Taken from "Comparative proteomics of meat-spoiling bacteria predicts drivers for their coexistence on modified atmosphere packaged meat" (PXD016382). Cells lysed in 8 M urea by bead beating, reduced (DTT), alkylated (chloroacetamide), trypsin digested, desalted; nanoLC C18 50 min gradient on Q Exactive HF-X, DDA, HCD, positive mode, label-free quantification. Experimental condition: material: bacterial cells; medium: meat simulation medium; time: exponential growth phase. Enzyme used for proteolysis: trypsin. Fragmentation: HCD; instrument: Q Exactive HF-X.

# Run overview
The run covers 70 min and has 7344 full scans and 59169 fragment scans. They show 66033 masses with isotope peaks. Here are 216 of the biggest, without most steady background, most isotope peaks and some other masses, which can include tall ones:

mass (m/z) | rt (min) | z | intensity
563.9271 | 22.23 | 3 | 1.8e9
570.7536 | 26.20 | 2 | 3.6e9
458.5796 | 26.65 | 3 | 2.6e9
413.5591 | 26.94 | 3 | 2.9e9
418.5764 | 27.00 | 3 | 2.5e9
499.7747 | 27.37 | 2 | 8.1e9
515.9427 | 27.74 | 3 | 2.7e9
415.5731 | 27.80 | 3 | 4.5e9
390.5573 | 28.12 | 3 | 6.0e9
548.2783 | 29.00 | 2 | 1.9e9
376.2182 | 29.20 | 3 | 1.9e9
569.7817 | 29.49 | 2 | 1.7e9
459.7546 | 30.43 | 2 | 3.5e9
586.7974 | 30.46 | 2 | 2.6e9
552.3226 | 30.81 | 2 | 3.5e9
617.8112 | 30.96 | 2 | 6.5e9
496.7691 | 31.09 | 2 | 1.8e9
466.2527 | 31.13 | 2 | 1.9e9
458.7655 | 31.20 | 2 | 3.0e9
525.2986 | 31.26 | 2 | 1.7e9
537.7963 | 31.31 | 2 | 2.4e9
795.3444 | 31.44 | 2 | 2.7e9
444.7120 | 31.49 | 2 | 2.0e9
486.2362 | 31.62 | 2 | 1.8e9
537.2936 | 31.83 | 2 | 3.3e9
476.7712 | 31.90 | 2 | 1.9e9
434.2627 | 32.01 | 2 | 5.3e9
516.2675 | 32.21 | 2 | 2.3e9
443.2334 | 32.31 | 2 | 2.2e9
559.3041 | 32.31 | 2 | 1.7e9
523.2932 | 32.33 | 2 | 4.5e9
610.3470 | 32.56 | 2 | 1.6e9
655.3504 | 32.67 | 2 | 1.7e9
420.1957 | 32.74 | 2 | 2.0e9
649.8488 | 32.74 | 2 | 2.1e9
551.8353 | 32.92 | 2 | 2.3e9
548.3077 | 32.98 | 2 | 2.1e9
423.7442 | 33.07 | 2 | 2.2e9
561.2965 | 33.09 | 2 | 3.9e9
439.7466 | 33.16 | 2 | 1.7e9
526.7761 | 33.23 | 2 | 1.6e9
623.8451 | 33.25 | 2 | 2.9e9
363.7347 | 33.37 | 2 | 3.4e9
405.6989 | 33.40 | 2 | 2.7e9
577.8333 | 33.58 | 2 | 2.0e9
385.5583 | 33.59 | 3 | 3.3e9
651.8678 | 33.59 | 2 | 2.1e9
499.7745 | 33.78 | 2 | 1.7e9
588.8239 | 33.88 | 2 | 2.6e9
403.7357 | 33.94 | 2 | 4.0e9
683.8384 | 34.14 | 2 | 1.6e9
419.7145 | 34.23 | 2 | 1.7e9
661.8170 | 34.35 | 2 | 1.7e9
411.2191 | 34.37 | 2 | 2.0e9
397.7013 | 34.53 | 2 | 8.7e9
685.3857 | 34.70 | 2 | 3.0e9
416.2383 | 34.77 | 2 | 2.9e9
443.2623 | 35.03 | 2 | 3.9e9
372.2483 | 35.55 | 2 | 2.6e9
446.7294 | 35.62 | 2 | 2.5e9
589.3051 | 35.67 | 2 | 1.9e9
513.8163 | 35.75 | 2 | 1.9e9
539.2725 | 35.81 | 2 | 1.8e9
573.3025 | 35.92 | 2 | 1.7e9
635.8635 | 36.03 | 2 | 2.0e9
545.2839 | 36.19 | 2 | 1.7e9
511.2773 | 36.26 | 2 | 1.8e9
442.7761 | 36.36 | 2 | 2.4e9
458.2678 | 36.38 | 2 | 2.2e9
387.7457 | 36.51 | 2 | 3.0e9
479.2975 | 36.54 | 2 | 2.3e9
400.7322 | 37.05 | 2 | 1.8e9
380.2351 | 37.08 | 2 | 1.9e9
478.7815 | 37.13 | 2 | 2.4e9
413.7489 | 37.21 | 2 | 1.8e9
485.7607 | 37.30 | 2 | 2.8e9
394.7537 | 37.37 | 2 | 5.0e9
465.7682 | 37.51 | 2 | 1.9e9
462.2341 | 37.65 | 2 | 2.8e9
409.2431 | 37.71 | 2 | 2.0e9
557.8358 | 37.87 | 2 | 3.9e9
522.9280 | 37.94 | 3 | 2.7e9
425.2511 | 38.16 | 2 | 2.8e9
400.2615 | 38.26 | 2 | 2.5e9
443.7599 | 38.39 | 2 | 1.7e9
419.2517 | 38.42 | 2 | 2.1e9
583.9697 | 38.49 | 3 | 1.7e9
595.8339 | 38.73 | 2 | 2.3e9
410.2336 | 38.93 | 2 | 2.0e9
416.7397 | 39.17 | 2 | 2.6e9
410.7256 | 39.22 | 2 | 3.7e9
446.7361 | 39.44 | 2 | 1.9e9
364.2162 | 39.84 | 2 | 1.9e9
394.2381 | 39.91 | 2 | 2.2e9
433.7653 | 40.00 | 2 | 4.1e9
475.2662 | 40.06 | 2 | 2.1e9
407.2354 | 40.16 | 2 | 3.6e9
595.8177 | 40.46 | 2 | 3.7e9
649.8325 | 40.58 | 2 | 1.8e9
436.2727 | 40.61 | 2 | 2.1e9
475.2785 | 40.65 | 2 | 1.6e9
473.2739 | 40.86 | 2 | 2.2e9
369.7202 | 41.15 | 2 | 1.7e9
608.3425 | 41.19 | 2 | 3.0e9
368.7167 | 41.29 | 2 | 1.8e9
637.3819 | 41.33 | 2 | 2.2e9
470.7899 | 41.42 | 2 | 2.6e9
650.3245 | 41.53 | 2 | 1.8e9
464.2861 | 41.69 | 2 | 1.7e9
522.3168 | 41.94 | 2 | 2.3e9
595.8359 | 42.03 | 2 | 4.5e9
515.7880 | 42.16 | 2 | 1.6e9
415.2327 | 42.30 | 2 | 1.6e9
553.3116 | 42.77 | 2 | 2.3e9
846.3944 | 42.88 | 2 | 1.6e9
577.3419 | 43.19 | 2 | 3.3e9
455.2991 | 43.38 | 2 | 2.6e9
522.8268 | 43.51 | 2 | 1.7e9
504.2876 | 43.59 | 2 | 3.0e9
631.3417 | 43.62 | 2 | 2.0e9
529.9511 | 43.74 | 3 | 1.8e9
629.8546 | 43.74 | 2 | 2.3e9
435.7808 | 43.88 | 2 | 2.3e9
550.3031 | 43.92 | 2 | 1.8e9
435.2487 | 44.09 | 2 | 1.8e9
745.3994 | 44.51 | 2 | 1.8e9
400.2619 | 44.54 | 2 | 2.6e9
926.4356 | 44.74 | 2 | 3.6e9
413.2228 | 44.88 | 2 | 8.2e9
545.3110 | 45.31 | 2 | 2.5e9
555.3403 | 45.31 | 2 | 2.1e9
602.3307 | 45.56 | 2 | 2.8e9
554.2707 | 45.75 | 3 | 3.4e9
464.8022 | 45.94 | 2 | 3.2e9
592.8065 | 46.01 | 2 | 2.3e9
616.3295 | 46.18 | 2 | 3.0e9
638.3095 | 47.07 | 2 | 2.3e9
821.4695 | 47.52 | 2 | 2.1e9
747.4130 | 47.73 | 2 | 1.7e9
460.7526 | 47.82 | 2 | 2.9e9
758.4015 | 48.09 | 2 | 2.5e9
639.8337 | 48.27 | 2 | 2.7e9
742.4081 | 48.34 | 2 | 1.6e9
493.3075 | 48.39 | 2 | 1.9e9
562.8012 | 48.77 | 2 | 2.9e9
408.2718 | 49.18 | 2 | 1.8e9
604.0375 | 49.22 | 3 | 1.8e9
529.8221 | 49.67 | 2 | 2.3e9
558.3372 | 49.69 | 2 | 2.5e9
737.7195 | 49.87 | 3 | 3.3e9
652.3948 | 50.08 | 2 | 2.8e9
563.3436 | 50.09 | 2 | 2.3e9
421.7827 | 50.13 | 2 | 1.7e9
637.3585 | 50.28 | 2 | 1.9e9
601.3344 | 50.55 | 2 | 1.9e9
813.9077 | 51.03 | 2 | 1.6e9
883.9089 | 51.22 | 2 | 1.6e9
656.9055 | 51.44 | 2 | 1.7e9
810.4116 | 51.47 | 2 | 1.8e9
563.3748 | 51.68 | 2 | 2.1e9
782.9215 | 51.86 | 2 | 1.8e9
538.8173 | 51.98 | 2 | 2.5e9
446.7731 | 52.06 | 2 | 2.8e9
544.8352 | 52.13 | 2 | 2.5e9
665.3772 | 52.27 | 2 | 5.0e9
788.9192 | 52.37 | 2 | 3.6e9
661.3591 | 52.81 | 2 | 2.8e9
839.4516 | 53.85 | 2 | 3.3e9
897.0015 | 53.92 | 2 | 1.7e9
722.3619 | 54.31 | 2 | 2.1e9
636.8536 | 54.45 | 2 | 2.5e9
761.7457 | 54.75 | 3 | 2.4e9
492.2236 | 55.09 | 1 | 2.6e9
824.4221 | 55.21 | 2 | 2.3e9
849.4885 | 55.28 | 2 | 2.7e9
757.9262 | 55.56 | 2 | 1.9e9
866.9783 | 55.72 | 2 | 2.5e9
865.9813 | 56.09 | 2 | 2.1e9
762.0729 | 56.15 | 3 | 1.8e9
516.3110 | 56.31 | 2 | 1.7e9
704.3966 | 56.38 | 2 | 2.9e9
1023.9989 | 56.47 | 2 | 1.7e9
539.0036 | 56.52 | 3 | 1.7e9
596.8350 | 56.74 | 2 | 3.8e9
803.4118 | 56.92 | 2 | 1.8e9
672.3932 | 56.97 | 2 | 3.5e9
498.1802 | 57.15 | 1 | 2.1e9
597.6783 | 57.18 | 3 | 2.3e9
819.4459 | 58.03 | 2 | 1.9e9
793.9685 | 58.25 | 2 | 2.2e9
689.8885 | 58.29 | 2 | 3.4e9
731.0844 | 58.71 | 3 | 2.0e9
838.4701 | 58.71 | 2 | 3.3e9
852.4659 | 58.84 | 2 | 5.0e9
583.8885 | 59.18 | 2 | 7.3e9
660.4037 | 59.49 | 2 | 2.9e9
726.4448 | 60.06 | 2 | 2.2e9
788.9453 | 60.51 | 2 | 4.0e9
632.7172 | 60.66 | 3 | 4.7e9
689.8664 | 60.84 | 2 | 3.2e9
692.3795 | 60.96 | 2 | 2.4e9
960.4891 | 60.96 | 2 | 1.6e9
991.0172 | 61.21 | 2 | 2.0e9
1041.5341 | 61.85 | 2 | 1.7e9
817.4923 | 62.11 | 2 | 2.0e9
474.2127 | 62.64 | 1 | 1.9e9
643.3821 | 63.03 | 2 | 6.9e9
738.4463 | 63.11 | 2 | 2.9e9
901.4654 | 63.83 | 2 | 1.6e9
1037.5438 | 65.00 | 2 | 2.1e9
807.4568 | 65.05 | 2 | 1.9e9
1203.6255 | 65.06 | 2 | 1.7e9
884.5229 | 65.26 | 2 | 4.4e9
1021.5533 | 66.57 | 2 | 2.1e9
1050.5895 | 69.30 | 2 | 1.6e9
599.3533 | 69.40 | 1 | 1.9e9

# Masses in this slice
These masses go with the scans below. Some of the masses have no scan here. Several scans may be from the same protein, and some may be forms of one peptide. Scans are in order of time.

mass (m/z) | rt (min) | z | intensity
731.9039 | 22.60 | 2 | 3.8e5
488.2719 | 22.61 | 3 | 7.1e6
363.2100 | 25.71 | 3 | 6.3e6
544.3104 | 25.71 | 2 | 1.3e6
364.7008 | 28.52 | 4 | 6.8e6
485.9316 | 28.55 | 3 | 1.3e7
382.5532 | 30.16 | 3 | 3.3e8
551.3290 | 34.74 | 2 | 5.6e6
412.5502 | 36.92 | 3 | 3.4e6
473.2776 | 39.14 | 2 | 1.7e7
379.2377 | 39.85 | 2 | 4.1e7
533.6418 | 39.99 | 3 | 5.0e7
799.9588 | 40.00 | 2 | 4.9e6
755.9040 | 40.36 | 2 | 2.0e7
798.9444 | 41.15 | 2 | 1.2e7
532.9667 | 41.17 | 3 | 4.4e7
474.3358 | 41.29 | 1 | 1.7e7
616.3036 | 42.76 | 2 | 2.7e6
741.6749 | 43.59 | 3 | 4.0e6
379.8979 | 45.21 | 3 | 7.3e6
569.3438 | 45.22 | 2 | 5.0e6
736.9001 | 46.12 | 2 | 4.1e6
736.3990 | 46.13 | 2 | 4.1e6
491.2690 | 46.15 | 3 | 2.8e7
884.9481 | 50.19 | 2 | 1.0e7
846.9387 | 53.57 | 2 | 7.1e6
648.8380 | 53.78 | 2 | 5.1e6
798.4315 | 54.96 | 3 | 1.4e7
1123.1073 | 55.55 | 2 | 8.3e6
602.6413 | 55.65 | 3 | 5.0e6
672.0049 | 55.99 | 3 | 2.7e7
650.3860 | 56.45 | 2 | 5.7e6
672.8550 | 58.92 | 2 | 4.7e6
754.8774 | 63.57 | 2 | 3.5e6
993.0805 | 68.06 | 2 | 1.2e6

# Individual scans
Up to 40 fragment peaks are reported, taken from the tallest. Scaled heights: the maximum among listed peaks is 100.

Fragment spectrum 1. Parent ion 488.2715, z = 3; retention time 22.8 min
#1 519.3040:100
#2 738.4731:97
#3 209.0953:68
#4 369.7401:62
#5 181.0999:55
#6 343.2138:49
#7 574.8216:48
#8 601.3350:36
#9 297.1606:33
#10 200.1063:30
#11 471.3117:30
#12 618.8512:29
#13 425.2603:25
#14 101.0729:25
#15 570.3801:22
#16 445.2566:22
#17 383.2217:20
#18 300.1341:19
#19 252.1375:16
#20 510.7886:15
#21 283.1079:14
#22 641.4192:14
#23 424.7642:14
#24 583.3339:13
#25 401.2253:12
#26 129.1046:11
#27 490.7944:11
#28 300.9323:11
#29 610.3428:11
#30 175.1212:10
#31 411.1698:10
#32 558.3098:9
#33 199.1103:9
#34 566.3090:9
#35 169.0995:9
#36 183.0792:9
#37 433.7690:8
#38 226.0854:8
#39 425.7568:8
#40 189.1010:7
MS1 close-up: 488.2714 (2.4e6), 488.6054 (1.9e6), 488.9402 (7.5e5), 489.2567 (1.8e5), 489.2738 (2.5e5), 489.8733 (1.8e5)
Best match: EPAQGNQPAVKPAR (99%)
From: DNA-directed DNA polymerase (dnaX, A0A2X0R161)
Marked peaks: imm(Q) 101.0729, int(PA) 169.0995, y(1) 175.1212, a(2) 199.1103, int(AQ) 200.1063, b(2)-H2O 209.0953, int(PAQ) 297.1606, int(QGN) 300.1341, y(3) 343.2138, y(7)²⁺ 369.7401, y(8)-NH3²⁺ 425.2603, y(8)²⁺ 433.7690, y(13)³⁺ 445.2566, y(4) 471.3117, y(9)²⁺ 490.7944, y(10)-NH3²⁺ 510.7886, y(10)²⁺ 519.3040, y(5) 570.3801, y(11)-NH3²⁺ 574.8216, y(11)²⁺ 583.3339, y(12)-NH3²⁺ 610.3428, y(12)²⁺ 618.8512, y(6) 641.4192, y(7) 738.4731

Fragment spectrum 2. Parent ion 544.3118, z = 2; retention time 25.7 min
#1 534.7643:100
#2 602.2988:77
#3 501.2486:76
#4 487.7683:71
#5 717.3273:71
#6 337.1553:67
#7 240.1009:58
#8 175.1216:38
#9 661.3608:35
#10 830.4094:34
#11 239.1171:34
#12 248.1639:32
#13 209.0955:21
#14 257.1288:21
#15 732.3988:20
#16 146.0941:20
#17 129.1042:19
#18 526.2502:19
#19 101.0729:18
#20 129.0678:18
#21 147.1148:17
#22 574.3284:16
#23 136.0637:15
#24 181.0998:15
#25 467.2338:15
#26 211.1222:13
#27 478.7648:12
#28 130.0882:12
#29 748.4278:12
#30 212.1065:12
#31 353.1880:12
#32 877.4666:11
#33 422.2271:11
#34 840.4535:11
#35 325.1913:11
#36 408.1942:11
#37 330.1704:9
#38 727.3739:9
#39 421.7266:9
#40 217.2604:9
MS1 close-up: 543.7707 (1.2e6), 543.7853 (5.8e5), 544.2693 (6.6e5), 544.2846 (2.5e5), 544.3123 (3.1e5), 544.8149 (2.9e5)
Best match: LPETGKVDTK (99%)
From: Peptidase S41 (CNY62_11025, A0A291KJA8)
Marked peaks: y(1)-H2O 129.1042, y(1)-NH3 130.0882, y(1) 147.1148, y(2) 248.1639, y(9)-H2O²⁺ 478.7648, y(9)²⁺ 487.7683, y(7) 748.4278, b(8) 840.4535, y(8) 877.4666

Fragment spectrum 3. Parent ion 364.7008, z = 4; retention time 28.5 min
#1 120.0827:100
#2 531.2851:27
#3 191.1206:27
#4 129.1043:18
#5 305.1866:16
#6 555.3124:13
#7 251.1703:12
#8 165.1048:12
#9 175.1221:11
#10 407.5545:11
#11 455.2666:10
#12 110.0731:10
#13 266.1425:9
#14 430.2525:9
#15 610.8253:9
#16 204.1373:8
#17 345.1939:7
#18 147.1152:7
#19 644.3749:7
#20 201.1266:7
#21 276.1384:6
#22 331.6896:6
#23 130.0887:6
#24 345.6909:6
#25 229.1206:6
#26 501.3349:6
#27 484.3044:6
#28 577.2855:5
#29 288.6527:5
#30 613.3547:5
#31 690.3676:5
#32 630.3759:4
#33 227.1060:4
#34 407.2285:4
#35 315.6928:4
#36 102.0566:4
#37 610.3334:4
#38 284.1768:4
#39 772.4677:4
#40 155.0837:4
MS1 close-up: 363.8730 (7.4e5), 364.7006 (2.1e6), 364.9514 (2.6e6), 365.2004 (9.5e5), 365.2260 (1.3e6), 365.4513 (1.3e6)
Best match: AFQAEHKLPETGK (99%)
From: Peptidase S41 (CNY62_11025, A0A291KJA8)
Marked peaks: imm(E) 102.0566, imm(H) 110.0731, imm(F) 120.0827, y(1)-H2O 129.1043, y(1)-NH3 130.0887, y(1) 147.1152, a(2) 191.1206, y(2) 204.1373, int(PE) 227.1060, int(FQ) 276.1384, y(3) 305.1866, y(8)²⁺ 455.2666, y(5) 531.2851, y(10)²⁺ 555.3124, y(11)-H2O²⁺ 610.3334, y(11)-NH3²⁺ 610.8253, y(6) 644.3749, y(7) 772.4677

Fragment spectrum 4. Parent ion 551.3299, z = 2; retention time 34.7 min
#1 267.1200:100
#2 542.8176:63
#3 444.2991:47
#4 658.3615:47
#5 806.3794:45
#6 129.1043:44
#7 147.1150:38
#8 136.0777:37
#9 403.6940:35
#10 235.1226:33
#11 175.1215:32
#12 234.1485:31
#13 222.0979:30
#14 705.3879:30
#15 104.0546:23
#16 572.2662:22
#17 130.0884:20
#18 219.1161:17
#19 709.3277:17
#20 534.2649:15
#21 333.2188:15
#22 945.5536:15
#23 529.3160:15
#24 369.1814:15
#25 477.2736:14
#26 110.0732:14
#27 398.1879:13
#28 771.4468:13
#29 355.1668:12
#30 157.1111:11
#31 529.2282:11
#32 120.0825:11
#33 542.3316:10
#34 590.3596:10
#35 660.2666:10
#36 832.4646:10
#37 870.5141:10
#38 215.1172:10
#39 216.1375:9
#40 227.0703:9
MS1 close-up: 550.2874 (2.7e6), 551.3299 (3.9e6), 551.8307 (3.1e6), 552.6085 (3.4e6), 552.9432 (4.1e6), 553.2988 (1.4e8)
Best match: RITTADIVGR (99%)
From: DNA-directed DNA polymerase (dnaX, A0A2X0R161)
Marked peaks: y(1)-H2O 157.1111, y(1) 175.1215, y(2)-NH3 215.1172, y(4) 444.2991, p-NH3²⁺ 542.8176, b(6) 658.3615, b(7) 771.4468, y(8) 832.4646, b(8) 870.5141, y(9) 945.5536

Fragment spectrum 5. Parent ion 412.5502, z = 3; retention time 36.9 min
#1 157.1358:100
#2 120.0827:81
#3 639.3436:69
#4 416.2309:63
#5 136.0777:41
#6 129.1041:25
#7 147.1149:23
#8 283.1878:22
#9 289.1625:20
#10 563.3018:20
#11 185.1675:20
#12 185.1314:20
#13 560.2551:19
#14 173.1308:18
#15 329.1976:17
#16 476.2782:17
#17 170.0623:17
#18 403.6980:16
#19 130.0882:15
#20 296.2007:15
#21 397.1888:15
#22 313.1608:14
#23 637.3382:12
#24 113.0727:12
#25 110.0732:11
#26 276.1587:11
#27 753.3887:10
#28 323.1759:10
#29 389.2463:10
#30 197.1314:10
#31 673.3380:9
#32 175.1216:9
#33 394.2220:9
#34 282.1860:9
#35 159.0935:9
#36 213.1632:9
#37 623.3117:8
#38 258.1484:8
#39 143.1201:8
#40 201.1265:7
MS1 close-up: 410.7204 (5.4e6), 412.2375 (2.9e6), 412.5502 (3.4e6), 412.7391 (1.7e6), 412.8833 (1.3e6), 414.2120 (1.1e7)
Best match: TSHAYLFSGPR (99%)
From: DNA-directed DNA polymerase (dnaX, A0A2X0R161)
Marked peaks: imm(H) 110.0732, imm(F) 120.0827, imm(Y) 136.0777, y(1) 175.1216, y(3) 329.1976, b(4) 397.1888, y(4) 416.2309, b(5) 560.2551, y(5) 563.3018, b(6) 673.3380

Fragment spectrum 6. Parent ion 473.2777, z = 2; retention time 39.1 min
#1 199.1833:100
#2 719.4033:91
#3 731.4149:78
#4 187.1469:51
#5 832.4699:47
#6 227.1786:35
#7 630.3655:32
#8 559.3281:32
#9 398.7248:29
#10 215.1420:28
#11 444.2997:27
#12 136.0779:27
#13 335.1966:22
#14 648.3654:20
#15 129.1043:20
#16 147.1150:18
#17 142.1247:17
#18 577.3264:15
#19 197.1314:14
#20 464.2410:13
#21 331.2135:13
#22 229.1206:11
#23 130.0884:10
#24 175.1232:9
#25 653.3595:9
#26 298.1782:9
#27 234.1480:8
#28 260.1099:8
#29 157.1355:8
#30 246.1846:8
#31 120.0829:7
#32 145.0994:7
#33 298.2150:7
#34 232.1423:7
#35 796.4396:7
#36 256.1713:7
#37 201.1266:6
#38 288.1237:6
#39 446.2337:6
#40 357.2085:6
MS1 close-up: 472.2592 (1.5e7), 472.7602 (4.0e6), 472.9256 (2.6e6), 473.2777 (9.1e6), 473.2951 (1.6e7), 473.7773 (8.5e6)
Against scan 4, the neutral mass is about 156.10 Da lighter. The peaks in common include scan 4's y(1), y(4) and y(8).
Best match: ITTADIVGR (99%)
From: DNA-directed DNA polymerase (dnaX, A0A2X0R161)
Marked peaks: y(1) 175.1232, a(2) 187.1469, b(2)-H2O 197.1314, b(2) 215.1420, y(2) 232.1423, int(TAD) 288.1237, b(3)-H2O 298.1782, y(3) 331.2135, y(7)-H2O²⁺ 357.2085, y(4) 444.2997, y(5) 559.3281, y(6) 630.3655, y(7) 731.4149, y(8) 832.4699
Apparently also in the isolation window: LLAAIETSK (2+), giving y(1) 147.1150, b(2) 227.1786, y(2) 234.1480, b(3) 298.2150, y(3) 335.1966, y(4) 464.2410, y(5) 577.3264, y(6) 648.3654, y(7) 719.4033

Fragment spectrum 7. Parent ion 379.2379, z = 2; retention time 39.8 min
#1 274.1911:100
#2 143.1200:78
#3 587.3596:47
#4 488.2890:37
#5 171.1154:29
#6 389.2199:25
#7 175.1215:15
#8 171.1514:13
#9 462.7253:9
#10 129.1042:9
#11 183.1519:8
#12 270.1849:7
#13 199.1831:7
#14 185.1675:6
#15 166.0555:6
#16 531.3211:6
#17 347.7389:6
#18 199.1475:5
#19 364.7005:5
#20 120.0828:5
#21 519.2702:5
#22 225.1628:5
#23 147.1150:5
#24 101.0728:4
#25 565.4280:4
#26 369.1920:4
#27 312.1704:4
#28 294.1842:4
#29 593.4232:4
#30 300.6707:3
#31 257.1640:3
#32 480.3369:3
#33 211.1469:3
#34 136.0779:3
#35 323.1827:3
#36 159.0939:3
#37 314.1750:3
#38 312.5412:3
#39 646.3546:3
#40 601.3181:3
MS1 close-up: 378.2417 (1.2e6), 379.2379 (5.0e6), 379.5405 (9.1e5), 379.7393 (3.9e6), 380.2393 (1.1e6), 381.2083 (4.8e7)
Best match: GLVVDVR (75%)
From: Peptidase S41 (CNY62_11025, A0A291KJA8), if the peptide is right
Marked peaks: a(2) 143.1200, b(2) 171.1154, int(VV-CO) 171.1514, y(1) 175.1215, int(VV) 199.1475, y(2)-NH3 257.1640, b(3) 270.1849, y(2) 274.1911, y(5)²⁺ 294.1842, int(VVD) 314.1750, y(3) 389.2199, y(4) 488.2890, y(5) 587.3596

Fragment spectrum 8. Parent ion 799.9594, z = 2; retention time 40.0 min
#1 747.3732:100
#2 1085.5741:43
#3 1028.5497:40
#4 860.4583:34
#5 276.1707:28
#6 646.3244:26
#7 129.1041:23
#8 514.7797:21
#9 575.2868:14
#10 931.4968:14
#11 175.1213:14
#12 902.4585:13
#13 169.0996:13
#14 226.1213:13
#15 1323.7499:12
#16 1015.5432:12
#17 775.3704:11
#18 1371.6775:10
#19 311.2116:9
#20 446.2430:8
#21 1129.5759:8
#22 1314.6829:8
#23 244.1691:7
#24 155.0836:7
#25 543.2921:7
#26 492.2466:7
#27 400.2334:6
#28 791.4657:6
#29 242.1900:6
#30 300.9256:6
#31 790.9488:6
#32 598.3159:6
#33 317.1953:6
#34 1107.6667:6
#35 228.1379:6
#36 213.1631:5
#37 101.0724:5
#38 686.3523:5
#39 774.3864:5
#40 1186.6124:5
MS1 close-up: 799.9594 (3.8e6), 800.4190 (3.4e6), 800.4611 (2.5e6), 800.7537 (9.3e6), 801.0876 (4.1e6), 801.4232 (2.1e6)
Best match: VLLTIQRPGESETR (90%)
From: Peptidase S41 (CNY62_11025, A0A291KJA8)
Marked peaks: imm(Q) 101.0724, y(1) 175.1213, b(2) 213.1631, y(2) 276.1707, y(4) 492.2466, y(7) 775.3704, p-H2O²⁺ 790.9488, b(10) 1107.6667, b(12) 1323.7499
Apparently also in the isolation window: LKATEETEINGQGPAITAEEAAR (3+), giving b(2) 242.1900, y(3) 317.1953, y(4) 446.2430, y(5) 575.2868, y(6) 646.3244, y(7) 747.3732, y(8) 860.4583, b(8) 902.4585, y(9) 931.4968, b(9) 1015.5432, y(10) 1028.5497, y(11) 1085.5741, b(11) 1186.6124

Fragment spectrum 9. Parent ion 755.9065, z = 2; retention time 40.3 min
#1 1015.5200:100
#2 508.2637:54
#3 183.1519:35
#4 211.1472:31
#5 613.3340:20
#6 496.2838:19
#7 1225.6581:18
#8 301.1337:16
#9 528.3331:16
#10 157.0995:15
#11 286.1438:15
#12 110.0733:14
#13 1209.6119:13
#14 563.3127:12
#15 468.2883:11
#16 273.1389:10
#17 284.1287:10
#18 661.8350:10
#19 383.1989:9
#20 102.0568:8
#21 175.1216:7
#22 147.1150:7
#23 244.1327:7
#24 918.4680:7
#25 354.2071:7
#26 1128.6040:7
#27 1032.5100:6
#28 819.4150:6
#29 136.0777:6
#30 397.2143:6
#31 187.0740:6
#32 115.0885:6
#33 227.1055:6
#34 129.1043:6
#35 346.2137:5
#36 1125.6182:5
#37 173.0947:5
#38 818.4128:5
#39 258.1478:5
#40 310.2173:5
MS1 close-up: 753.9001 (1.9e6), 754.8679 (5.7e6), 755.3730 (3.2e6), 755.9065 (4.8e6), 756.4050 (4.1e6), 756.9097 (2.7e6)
Best match: VGEPLPSENELAQK (90%)
From: Trehalose operon repressor (treR, A0A1D2K5J6)
Marked peaks: imm(E) 102.0568, a(2) 129.1043, y(1) 147.1150, b(2) 157.0995, int(PL-CO) 183.1519, int(GE) 187.0740, int(PL) 211.1472, int(EP) 227.1055, a(3) 258.1478, int(GEP) 284.1287, b(3) 286.1438, y(3) 346.2137, b(4) 383.1989, int(GEPL) 397.2143, a(5) 468.2883, b(5) 496.2838, y(9)²⁺ 508.2637, y(11)²⁺ 613.3340, y(8) 918.4680, y(9) 1015.5200, y(10) 1128.6040, y(11) 1225.6581

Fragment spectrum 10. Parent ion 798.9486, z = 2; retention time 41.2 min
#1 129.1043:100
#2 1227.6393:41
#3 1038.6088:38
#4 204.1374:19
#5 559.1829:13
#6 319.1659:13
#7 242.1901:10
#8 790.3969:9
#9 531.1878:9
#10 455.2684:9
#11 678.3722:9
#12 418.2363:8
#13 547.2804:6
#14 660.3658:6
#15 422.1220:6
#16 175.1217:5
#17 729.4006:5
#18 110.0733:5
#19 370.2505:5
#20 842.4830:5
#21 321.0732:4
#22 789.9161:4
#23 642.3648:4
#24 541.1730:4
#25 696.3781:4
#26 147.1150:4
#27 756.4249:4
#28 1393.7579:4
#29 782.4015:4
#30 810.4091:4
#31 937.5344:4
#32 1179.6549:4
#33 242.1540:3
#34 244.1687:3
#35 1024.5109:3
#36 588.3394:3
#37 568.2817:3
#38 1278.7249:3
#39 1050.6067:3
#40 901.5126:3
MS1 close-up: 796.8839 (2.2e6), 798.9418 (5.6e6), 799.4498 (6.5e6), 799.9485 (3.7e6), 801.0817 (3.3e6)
Best match: AGLKPNDQILEVDGK (99%)
From: Peptidase S41 (CNY62_11025, A0A291KJA8)
Marked peaks: y(1)-H2O 129.1043, y(1) 147.1150, y(2) 204.1374, b(3) 242.1540, y(3) 319.1659, b(4) 370.2505, y(4) 418.2363, y(5) 547.2804, int(PNDQI) 568.2817, y(6) 660.3658, y(12)²⁺ 678.3722, b(7) 696.3781, y(7)-NH3 756.4249, y(8) 901.5126, b(10) 1050.6067, b(11) 1179.6549, y(11) 1227.6393, b(12) 1278.7249, b(13) 1393.7579

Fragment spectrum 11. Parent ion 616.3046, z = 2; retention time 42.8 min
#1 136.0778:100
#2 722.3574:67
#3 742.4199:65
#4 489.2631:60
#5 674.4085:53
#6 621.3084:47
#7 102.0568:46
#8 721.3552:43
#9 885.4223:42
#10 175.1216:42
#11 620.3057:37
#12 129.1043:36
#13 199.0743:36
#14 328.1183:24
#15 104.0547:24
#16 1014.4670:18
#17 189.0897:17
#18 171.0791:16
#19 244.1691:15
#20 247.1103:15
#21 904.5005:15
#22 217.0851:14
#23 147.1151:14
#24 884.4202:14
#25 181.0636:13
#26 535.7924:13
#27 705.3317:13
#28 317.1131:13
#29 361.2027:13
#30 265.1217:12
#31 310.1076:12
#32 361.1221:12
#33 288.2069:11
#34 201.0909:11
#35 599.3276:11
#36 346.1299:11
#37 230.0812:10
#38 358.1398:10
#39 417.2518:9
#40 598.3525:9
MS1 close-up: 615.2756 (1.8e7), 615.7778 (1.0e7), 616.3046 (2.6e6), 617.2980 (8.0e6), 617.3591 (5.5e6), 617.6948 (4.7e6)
Best match: no confident match

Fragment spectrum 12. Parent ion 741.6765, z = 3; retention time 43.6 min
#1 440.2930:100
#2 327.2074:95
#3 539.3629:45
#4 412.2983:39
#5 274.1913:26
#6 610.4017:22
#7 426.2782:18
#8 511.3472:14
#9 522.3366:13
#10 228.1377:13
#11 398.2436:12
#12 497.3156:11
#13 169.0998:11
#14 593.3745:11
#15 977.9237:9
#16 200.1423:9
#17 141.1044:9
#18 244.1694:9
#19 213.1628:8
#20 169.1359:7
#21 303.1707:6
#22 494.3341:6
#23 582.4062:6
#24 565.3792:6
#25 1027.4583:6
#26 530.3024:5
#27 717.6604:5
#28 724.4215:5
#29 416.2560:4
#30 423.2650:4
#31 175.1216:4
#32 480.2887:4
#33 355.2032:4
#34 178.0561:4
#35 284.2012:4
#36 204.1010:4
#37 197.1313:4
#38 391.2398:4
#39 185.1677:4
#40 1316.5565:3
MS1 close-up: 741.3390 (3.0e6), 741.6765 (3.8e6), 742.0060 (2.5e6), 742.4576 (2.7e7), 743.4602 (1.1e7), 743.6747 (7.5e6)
Best match: APVDASEVHGETGMDGYDFPK isolated at M+1 (70%)
From: Ribonucleoside hydrolase RihC (CNY62_00340, A0A1D2KV14), if the peptide is right
Marked peaks: a(2) 141.1044, b(2) 169.0998, y(2) 244.1694, y(3) 391.2398, y(20)³⁺ 717.6604, y(18)²⁺ 977.9237, y(19)²⁺ 1027.4583, y(12) 1316.5565

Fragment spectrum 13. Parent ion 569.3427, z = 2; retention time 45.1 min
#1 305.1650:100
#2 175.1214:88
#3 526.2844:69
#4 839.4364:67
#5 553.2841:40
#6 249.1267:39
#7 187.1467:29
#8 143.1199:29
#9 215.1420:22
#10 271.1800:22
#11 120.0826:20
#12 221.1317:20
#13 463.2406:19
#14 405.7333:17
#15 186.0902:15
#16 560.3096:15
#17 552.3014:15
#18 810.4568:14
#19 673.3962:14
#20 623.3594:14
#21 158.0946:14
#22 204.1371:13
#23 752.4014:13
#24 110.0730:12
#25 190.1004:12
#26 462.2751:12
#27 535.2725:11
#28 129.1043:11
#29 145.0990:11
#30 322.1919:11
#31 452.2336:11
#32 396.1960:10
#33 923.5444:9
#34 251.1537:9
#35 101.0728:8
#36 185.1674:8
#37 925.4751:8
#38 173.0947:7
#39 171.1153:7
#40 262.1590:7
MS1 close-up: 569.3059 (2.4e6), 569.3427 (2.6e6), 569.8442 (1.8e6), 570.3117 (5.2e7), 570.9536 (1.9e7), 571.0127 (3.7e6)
Best match: TLLHLLNEGK (99%)
From: DNA-directed DNA polymerase (dnaX, A0A2X0R161)
Marked peaks: imm(H) 110.0730, y(1)-H2O 129.1043, a(2) 187.1467, y(2) 204.1371, b(2) 215.1420, y(7)²⁺ 405.7333, y(8)²⁺ 462.2751, y(5) 560.3096, y(6) 673.3962, y(7) 810.4568, y(8) 923.5444

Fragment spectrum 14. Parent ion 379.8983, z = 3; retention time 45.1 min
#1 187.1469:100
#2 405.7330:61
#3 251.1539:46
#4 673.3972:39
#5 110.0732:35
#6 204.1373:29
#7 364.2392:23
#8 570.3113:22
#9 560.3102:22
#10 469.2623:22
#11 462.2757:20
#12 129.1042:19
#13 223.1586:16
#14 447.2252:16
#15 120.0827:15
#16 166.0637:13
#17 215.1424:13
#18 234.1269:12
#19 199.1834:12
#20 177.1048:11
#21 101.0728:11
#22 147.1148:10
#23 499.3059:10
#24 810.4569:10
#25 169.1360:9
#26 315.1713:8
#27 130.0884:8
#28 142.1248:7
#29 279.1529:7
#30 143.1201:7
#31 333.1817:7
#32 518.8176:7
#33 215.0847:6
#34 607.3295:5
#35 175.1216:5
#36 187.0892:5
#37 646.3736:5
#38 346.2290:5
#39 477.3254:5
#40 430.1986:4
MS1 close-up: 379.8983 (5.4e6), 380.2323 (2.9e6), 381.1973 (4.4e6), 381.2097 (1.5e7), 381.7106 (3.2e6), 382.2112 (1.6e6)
Same neutral mass as scan 13, at another charge and at about the same time. Shared peaks include that scan's b(2), y(2), y(5), y(6), y(7), y(7)²⁺ and y(8)²⁺.
Best match: TLLHLLNEGK (99%)
From: DNA-directed DNA polymerase (dnaX, A0A2X0R161)
Marked peaks: imm(H) 110.0732, y(1)-H2O 129.1042, y(1)-NH3 130.0884, y(1) 147.1148, a(2) 187.1469, y(2) 204.1373, b(2) 215.1424, int(LH-CO) 223.1586, int(LH) 251.1539, y(3)-H2O 315.1713, y(3) 333.1817, int(LLH) 364.2392, y(7)²⁺ 405.7330, y(4)-NH3 430.1986, y(4) 447.2252, y(8)²⁺ 462.2757, int(LLHL) 477.3254, y(9)²⁺ 518.8176, y(5) 560.3102, y(6) 673.3972, y(7) 810.4569

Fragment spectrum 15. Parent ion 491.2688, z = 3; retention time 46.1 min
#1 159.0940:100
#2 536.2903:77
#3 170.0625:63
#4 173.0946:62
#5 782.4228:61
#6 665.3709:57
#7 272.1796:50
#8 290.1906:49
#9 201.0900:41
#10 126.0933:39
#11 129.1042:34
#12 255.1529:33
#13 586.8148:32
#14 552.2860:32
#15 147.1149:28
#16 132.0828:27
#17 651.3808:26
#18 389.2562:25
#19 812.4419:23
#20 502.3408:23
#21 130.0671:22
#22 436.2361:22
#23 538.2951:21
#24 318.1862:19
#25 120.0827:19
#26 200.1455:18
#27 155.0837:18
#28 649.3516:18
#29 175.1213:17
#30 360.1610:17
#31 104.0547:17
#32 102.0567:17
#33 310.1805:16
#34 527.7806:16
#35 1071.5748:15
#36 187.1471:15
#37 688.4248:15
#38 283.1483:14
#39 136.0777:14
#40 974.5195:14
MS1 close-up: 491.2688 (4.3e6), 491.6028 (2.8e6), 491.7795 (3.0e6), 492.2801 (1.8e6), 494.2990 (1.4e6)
Best match: WLTPDGNWINKK (99%)
From: Peptidase S41 (CNY62_11025, A0A291KJA8)
Marked peaks: y(1)-H2O 129.1042, y(1) 147.1149, imm(W) 159.0940, a(2) 272.1796, y(3) 389.2562, y(4) 502.3408, y(9)-NH3²⁺ 527.7806, y(9)²⁺ 536.2903, y(10)²⁺ 586.8148, y(5) 688.4248, y(8) 974.5195, y(9) 1071.5748

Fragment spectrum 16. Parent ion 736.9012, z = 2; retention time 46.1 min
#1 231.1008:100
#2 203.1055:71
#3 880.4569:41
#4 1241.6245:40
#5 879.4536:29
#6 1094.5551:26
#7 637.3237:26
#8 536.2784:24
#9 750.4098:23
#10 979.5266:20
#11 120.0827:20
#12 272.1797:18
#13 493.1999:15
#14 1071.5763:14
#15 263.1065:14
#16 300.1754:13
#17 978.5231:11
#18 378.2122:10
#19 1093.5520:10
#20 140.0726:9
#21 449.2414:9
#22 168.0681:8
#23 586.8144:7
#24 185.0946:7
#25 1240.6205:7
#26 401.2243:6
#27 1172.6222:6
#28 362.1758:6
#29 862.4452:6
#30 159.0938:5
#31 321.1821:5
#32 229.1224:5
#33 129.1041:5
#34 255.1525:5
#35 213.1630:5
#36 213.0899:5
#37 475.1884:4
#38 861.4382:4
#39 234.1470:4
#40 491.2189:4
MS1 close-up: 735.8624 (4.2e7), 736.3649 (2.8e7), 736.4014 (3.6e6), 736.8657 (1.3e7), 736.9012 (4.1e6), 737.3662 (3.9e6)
Best match: WLTPDGNWINKK isolated at M+1 (45%)
From: Peptidase S41 (CNY62_11025, A0A291KJA8), if the peptide is right
Marked peaks: y(1)-H2O 129.1041, imm(W) 159.0938, a(2) 272.1797, b(2) 300.1754, b(3) 401.2243, y(10)²⁺ 586.8144, y(9) 1071.5763, y(10) 1172.6222

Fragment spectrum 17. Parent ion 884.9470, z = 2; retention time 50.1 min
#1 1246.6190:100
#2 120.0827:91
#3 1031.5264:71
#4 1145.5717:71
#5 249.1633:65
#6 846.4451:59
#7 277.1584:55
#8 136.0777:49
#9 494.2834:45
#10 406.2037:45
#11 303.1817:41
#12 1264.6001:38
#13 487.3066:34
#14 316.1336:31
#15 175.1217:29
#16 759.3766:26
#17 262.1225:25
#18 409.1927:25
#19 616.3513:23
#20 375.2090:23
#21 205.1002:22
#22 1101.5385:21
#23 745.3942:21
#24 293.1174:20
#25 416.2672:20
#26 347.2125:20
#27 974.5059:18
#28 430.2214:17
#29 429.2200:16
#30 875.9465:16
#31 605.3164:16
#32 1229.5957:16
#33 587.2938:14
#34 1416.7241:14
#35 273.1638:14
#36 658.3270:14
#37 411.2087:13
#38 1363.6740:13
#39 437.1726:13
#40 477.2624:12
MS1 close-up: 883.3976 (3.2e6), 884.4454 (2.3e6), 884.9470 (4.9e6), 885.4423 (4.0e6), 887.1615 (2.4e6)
Best match: IYEVYDNITANYYK (90%)
From: Peptidase S41 (CNY62_11025, A0A291KJA8)
Marked peaks: imm(Y) 136.0777, a(2) 249.1633, b(2) 277.1584, b(3) 406.2037, y(4) 587.2938, y(5) 658.3270, y(6) 759.3766, y(9) 1101.5385, y(10) 1264.6001, y(11) 1363.6740
Apparently also in the isolation window: FGFGLTNGQTEEAIQR (2+), giving y(1) 175.1217, b(2) 205.1002, y(2) 303.1817, b(4) 409.1927, y(3) 416.2672, y(4) 487.3066, y(5) 616.3513, y(6) 745.3942, y(7) 846.4451, y(8) 974.5059, y(9) 1031.5264, y(10) 1145.5717, y(11) 1246.6190, y(13) 1416.7241

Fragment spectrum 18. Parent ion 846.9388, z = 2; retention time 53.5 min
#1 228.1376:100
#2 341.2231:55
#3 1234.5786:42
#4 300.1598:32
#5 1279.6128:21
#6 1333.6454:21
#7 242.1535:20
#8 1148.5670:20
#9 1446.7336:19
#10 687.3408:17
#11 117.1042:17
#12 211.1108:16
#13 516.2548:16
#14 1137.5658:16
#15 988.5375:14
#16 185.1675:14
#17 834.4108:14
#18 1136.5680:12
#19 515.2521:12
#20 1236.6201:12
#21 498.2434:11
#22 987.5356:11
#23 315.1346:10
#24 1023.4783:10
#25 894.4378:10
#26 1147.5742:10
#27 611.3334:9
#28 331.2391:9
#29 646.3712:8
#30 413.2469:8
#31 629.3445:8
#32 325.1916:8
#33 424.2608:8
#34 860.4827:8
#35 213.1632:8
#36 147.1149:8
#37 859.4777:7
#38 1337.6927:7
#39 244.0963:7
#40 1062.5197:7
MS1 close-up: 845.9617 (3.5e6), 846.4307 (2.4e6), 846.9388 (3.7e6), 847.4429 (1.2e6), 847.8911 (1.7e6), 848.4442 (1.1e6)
Best match: no confident match

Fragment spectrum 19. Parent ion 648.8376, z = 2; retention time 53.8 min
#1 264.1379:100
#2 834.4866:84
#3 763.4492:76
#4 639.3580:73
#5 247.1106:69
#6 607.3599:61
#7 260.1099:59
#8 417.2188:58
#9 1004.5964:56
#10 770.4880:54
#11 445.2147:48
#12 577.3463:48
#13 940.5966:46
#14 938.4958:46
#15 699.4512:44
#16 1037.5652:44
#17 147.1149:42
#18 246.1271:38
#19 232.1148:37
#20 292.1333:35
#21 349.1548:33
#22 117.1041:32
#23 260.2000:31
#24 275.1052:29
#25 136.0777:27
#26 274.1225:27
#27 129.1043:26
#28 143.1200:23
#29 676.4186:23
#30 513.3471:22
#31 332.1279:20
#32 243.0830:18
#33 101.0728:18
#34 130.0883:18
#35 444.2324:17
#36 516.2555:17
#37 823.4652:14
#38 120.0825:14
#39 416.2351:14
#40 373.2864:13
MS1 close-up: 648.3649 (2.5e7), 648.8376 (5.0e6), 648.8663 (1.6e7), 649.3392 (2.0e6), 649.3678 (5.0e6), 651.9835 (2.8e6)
Best match: VC[+57.0215]VDIDSTLFK (90%)
From: Ribonucleoside hydrolase RihC (CNY62_00340, A0A1D2KV14)
Marked peaks: imm(F) 120.0825, y(1)-H2O 129.1043, y(1)-NH3 130.0883, y(1) 147.1149, a(2) 232.1148, b(2) 260.1099, y(5)-H2O 577.3463, y(7) 823.4652, y(8) 938.4958, y(9) 1037.5652

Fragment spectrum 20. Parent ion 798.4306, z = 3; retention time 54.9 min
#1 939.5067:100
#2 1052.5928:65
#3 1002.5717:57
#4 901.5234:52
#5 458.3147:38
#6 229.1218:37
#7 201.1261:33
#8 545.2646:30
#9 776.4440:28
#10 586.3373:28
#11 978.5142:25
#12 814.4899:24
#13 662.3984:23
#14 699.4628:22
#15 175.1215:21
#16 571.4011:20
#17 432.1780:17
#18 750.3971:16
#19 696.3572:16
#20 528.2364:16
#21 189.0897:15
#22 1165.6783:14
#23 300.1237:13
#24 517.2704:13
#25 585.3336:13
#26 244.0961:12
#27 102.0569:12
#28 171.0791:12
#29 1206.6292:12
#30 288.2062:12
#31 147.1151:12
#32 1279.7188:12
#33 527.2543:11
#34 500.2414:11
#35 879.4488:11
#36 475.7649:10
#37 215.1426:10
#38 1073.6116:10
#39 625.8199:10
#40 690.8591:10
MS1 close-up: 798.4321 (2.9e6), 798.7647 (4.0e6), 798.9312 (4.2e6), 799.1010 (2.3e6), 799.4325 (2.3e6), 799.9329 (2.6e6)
Best match: VETNAIHNVLDNATSDQLGLIR (99%)
From: DNA-directed DNA polymerase (dnaX, A0A2X0R161)
Marked peaks: imm(E) 102.0569, y(1) 175.1215, a(2) 201.1261, b(2) 229.1218, int(DQ) 244.0961, y(2) 288.2062, y(4) 458.3147, y(5) 571.4011, b(13)²⁺ 696.3572, y(6) 699.4628, y(7) 814.4899, b(8) 879.4488, y(8) 901.5234, b(9) 978.5142, y(9) 1002.5717, y(10) 1073.6116, b(11) 1206.6292
Apparently also in the isolation window: TSENLIYNGPFTLK (2+), giving y(1) 147.1151, b(2) 189.0897, b(4) 432.1780, b(5) 545.2646, y(6) 662.3984, y(7) 776.4440, y(8) 939.5067, y(9) 1052.5928, y(10) 1165.6783, y(11) 1279.7188

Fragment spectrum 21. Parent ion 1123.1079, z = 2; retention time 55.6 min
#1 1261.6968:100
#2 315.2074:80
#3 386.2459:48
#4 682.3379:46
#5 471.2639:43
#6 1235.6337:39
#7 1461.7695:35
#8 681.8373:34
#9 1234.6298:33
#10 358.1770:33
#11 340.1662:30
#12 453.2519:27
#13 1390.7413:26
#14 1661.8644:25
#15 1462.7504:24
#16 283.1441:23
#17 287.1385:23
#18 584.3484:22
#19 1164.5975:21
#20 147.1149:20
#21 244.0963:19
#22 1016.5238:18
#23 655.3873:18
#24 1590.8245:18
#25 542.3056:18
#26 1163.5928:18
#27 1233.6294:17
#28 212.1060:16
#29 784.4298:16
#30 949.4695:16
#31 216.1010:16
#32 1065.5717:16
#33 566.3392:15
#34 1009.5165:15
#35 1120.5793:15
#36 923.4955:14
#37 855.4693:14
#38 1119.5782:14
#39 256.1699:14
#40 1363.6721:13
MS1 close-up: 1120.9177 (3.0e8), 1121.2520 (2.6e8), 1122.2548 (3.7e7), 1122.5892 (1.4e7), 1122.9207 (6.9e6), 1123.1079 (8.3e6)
Best match: SQAALLAEAEPVAASDQSFVIK (99%)
From: DNA-directed DNA polymerase (dnaX, A0A2X0R161)
Marked peaks: y(1) 147.1149, b(2) 216.1010, int(DQ) 244.0963, int(AAL) 256.1699, b(3) 287.1385, b(4)-H2O 340.1662, b(4) 358.1770, b(5)-H2O 453.2519, b(5) 471.2639, b(6)-H2O 566.3392, b(6) 584.3484, b(7) 655.3873, b(8) 784.4298, b(9) 855.4693, y(8) 923.4955, y(10) 1065.5717, y(12) 1261.6968, y(13) 1390.7413, y(14) 1461.7695, y(15) 1590.8245, y(16) 1661.8644

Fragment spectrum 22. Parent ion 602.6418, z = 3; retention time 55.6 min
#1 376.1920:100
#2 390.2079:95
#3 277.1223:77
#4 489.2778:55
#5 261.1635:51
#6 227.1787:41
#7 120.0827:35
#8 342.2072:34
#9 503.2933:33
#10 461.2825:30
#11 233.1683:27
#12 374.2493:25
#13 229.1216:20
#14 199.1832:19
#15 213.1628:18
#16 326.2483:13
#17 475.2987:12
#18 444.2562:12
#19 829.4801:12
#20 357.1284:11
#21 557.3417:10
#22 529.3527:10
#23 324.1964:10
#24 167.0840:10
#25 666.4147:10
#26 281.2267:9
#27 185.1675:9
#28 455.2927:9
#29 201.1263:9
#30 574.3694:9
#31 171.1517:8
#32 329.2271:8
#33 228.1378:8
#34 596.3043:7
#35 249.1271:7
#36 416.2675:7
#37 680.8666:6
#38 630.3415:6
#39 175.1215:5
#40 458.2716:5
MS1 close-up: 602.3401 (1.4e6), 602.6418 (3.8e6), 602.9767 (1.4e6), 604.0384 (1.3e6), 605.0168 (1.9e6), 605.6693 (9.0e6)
Best match: QMNATGEMIYHILQR isolated at M+1 (90%)
From: Ribonucleoside hydrolase RihC (CNY62_00340, A0A1D2KV14)
Marked peaks: y(1) 175.1215, b(3)-NH3 357.1284, y(3) 416.2675, y(4) 529.3527, p-H2O³⁺ 596.3043, y(10)²⁺ 630.3415, y(5) 666.4147, y(11)²⁺ 680.8666, y(6) 829.4801

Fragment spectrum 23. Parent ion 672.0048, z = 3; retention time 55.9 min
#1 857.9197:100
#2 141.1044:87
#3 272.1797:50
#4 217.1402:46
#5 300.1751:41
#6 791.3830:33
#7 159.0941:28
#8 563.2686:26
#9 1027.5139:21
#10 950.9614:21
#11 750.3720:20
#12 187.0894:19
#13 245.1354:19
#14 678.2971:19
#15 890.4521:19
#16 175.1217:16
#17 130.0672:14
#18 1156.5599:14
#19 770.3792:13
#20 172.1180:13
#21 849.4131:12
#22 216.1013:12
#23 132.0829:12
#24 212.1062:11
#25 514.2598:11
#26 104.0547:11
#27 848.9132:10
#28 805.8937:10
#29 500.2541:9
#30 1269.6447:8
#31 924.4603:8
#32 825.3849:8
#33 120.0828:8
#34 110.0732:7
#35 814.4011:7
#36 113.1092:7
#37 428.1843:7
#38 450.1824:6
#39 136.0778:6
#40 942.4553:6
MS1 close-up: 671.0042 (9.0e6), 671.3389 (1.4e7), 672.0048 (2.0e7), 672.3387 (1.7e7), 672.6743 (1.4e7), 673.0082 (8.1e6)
Best match: IWSQTELEHVIDLC[+57.0215]DR (99%)
From: cysteine-S-conjugate beta-lyase (CNY62_07520, A0A1D2L589)
Marked peaks: imm(H) 110.0732, imm(W) 159.0941, y(1) 175.1217, int(SQ) 216.1013, a(2) 272.1797, b(2) 300.1751, y(3) 450.1824, y(8)²⁺ 514.2598, y(4) 563.2686, y(5) 678.2971, y(12)²⁺ 750.3720, y(6) 791.3830, y(13)-NH3²⁺ 805.8937, y(13)²⁺ 814.4011, y(14)-H2O²⁺ 848.9132, y(14)-NH3²⁺ 849.4131, y(14)²⁺ 857.9197, y(7) 890.4521, y(15)-NH3²⁺ 942.4553, y(15)²⁺ 950.9614, y(8) 1027.5139, y(9) 1156.5599, y(10) 1269.6447

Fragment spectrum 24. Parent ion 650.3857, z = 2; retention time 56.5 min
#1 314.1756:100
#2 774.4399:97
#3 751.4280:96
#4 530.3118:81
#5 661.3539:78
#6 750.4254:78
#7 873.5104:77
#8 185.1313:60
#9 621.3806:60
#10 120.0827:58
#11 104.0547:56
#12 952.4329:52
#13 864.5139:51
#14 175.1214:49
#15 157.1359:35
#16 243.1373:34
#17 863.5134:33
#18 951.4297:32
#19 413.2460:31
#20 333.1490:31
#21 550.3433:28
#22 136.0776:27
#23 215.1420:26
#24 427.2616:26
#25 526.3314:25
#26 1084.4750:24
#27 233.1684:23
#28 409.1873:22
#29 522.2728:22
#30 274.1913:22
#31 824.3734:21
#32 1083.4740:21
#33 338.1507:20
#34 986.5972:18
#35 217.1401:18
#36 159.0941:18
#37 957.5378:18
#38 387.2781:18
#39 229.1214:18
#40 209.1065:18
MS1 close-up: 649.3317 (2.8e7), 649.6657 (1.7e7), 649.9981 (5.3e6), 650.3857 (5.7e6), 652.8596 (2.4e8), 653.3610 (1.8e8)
Best match: IAEIVLMGGALGR (99%)
From: Ribonucleoside hydrolase RihC (CNY62_00340, A0A1D2KV14)
Marked peaks: imm(M) 104.0547, a(2) 157.1359, y(1) 175.1214, b(2) 185.1313, int(EI-CO) 215.1420, int(EI) 243.1373, b(3) 314.1756, int(AEIV) 413.2460, b(4) 427.2616, b(5) 526.3314, y(6) 530.3118, y(7) 661.3539, y(8) 774.4399, y(9) 873.5104, y(10) 986.5972
Apparently also in the isolation window: AHEALGEDAGMIEAYLVR (3+), giving b(2) 209.1065, y(2) 274.1913, b(3) 338.1507, y(3) 387.2781, b(4) 409.1873, b(5) 522.2728, y(4) 550.3433, y(5) 621.3806, y(6) 750.4254, y(7) 863.5134, b(10) 951.4297

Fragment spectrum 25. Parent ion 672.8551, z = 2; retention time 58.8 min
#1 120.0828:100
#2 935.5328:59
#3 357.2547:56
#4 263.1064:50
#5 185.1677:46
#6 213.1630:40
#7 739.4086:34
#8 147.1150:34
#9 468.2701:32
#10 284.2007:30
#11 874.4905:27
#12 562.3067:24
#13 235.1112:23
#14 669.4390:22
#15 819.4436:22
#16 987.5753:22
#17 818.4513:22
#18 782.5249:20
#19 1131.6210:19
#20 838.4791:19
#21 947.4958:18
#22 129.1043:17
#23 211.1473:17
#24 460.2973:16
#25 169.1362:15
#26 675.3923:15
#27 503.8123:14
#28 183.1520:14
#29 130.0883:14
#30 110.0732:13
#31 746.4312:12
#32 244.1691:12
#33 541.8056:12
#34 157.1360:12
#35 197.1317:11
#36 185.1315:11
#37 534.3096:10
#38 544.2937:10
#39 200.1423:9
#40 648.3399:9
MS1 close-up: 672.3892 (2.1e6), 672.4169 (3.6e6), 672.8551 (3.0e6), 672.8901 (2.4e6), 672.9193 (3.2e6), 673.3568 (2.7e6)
Best match: FDFPVSGLTSFK (90%)
From: Trehalose operon repressor (treR, A0A1D2K5J6)
Marked peaks: imm(F) 120.0828, y(1)-H2O 129.1043, y(1)-NH3 130.0883, y(1) 147.1150, a(2) 235.1112, b(2) 263.1064, y(9)²⁺ 468.2701, y(10)²⁺ 541.8056, y(7) 739.4086, y(8) 838.4791, y(9) 935.5328
Apparently also in the isolation window: LVALEGLAFDAPK (2+), giving b(2) 213.1630, y(2) 244.1691, b(3) 284.2007, y(6) 648.3399, y(8) 818.4513, y(9) 947.4958, y(11) 1131.6210

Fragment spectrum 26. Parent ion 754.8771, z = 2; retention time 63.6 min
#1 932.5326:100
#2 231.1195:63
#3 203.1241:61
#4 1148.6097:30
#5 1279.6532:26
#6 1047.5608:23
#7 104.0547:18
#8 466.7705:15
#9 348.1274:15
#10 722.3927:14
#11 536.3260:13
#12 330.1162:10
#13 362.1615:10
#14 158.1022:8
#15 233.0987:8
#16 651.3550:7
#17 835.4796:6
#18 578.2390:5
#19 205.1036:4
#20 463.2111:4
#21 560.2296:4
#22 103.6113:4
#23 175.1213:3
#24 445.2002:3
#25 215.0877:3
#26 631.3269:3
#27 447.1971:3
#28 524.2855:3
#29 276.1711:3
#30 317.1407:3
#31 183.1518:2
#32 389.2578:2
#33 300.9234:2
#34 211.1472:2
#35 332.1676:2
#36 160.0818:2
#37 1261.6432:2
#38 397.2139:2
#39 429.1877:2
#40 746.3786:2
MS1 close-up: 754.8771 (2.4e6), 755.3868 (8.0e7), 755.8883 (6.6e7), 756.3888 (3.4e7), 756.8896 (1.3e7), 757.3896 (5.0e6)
Best match: QNWSDILNM[+15.9949]LMK (30%); QNWSDILNMLM[+15.9949]K (25%)
From: DNA-directed DNA polymerase (dnaX, A0A2X0R161), if the peptide is right
Marked peaks, assuming the first: imm(M) 104.0547, b(3) 429.1877

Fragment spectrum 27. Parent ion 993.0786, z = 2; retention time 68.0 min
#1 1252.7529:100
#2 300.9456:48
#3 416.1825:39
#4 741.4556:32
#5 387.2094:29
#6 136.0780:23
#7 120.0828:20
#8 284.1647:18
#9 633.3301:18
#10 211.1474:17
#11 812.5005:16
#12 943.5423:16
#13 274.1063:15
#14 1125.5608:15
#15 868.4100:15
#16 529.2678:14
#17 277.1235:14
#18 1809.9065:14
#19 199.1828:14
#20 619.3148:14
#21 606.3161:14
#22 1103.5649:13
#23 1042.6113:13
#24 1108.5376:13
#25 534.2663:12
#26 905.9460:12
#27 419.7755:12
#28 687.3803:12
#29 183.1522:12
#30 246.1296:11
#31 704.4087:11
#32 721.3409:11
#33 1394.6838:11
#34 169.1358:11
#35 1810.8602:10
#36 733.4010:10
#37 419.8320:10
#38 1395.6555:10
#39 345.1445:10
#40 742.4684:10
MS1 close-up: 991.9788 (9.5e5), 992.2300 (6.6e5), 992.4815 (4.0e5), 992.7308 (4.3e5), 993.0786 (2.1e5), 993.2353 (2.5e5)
Best match: VVFESGLPIVMAPLDVGLK isolated at M+1 (90%)
From: Ribonucleoside hydrolase RihC (CNY62_00340, A0A1D2KV14)
Marked peaks: imm(F) 120.0828, int(ESG) 274.1063, b(6) 619.3148, y(7) 741.4556, y(8) 812.5005, y(9) 943.5423, y(10) 1042.6113, y(12) 1252.7529

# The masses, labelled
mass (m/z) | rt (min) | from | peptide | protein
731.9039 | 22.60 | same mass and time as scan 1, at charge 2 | EPAQGNQPAVKPAR | dnaX
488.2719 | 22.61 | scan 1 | EPAQGNQPAVKPAR | dnaX
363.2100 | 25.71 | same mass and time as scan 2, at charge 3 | LPETGKVDTK | Peptidase S41 (A0A291KJA8)
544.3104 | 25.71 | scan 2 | LPETGKVDTK | Peptidase S41 (A0A291KJA8)
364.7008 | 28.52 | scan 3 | AFQAEHKLPETGK | Peptidase S41 (A0A291KJA8)
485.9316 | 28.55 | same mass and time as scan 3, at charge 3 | AFQAEHKLPETGK | Peptidase S41 (A0A291KJA8)
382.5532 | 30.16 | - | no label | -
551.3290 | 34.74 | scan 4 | RITTADIVGR | dnaX
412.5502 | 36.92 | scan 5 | TSHAYLFSGPR | dnaX
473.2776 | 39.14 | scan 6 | ITTADIVGR | dnaX
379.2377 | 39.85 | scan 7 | GLVVDVR (uncertain) | Peptidase S41 (A0A291KJA8), if the peptide is right
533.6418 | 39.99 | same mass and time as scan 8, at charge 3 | VLLTIQRPGESETR | Peptidase S41 (A0A291KJA8)
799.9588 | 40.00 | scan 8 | VLLTIQRPGESETR | Peptidase S41 (A0A291KJA8)
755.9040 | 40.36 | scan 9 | VGEPLPSENELAQK | treR
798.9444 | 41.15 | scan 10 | AGLKPNDQILEVDGK | Peptidase S41 (A0A291KJA8)
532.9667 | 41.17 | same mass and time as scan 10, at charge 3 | AGLKPNDQILEVDGK | Peptidase S41 (A0A291KJA8)
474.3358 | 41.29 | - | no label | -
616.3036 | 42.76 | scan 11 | no label | -
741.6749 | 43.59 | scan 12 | APVDASEVHGETGMDGYDFPK isolated at M+1 (uncertain) | Ribonucleoside hydrolase RihC (A0A1D2KV14), if the peptide is right
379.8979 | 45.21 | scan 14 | TLLHLLNEGK | dnaX
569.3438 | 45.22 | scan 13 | TLLHLLNEGK | dnaX
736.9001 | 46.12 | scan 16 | WLTPDGNWINKK isolated at M+1 (only a guess) | Peptidase S41 (A0A291KJA8), if the peptide is right
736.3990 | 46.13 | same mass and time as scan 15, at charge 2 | WLTPDGNWINKK | Peptidase S41 (A0A291KJA8)
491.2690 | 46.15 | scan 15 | WLTPDGNWINKK | Peptidase S41 (A0A291KJA8)
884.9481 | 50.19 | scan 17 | IYEVYDNITANYYK | Peptidase S41 (A0A291KJA8)
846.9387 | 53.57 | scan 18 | no label | -
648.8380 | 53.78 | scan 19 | VC[+57.0215]VDIDSTLFK | Ribonucleoside hydrolase RihC (A0A1D2KV14)
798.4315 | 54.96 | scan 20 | VETNAIHNVLDNATSDQLGLIR | dnaX
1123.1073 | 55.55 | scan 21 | SQAALLAEAEPVAASDQSFVIK | dnaX
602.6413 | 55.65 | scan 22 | QMNATGEMIYHILQR isolated at M+1 | Ribonucleoside hydrolase RihC (A0A1D2KV14)
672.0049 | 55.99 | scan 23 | IWSQTELEHVIDLC[+57.0215]DR | cysteine-S-conjugate beta-lyase (A0A1D2L589)
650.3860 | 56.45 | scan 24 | IAEIVLMGGALGR | Ribonucleoside hydrolase RihC (A0A1D2KV14)
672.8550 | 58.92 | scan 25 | FDFPVSGLTSFK | treR
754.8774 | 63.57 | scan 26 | QNWSDILNM[+15.9949]LMK (only a guess) | dnaX, if the peptide is right
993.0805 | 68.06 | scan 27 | VVFESGLPIVMAPLDVGLK isolated at M+1 | Ribonucleoside hydrolase RihC (A0A1D2KV14)

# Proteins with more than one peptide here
- Scans 1, 4, 5, 6, 13, 14, 20 and 21: 7 peptides of DNA-directed DNA polymerase (dnaX, A0A2X0R161). These scans cover residues 38-48, 179-188, 269-278, 409-422, 437-458 and 471-492 of its 595 residues. Scan 26 may belong here too.
- Scans 2, 3, 8, 10, 15 and 17: 6 peptides of Peptidase S41 (CNY62_11025, A0A291KJA8). These scans cover residues 31-44, 115-129, 151-164, 333-344 and 409-425 of its 458 residues. Scans 7 and 16 may belong here too.
- Scans 9 and 25: 2 peptides of Trehalose operon repressor (treR, A0A1D2K5J6). These scans cover residues 25-38 and 75-86 of its 239 residues.
- Scans 19, 22, 24 and 27: 4 peptides of Ribonucleoside hydrolase RihC (CNY62_00340, A0A1D2KV14). These scans cover residues 145-157, 177-195, 208-222 and 285-295 of its 305 residues. Scan 12 may belong here too.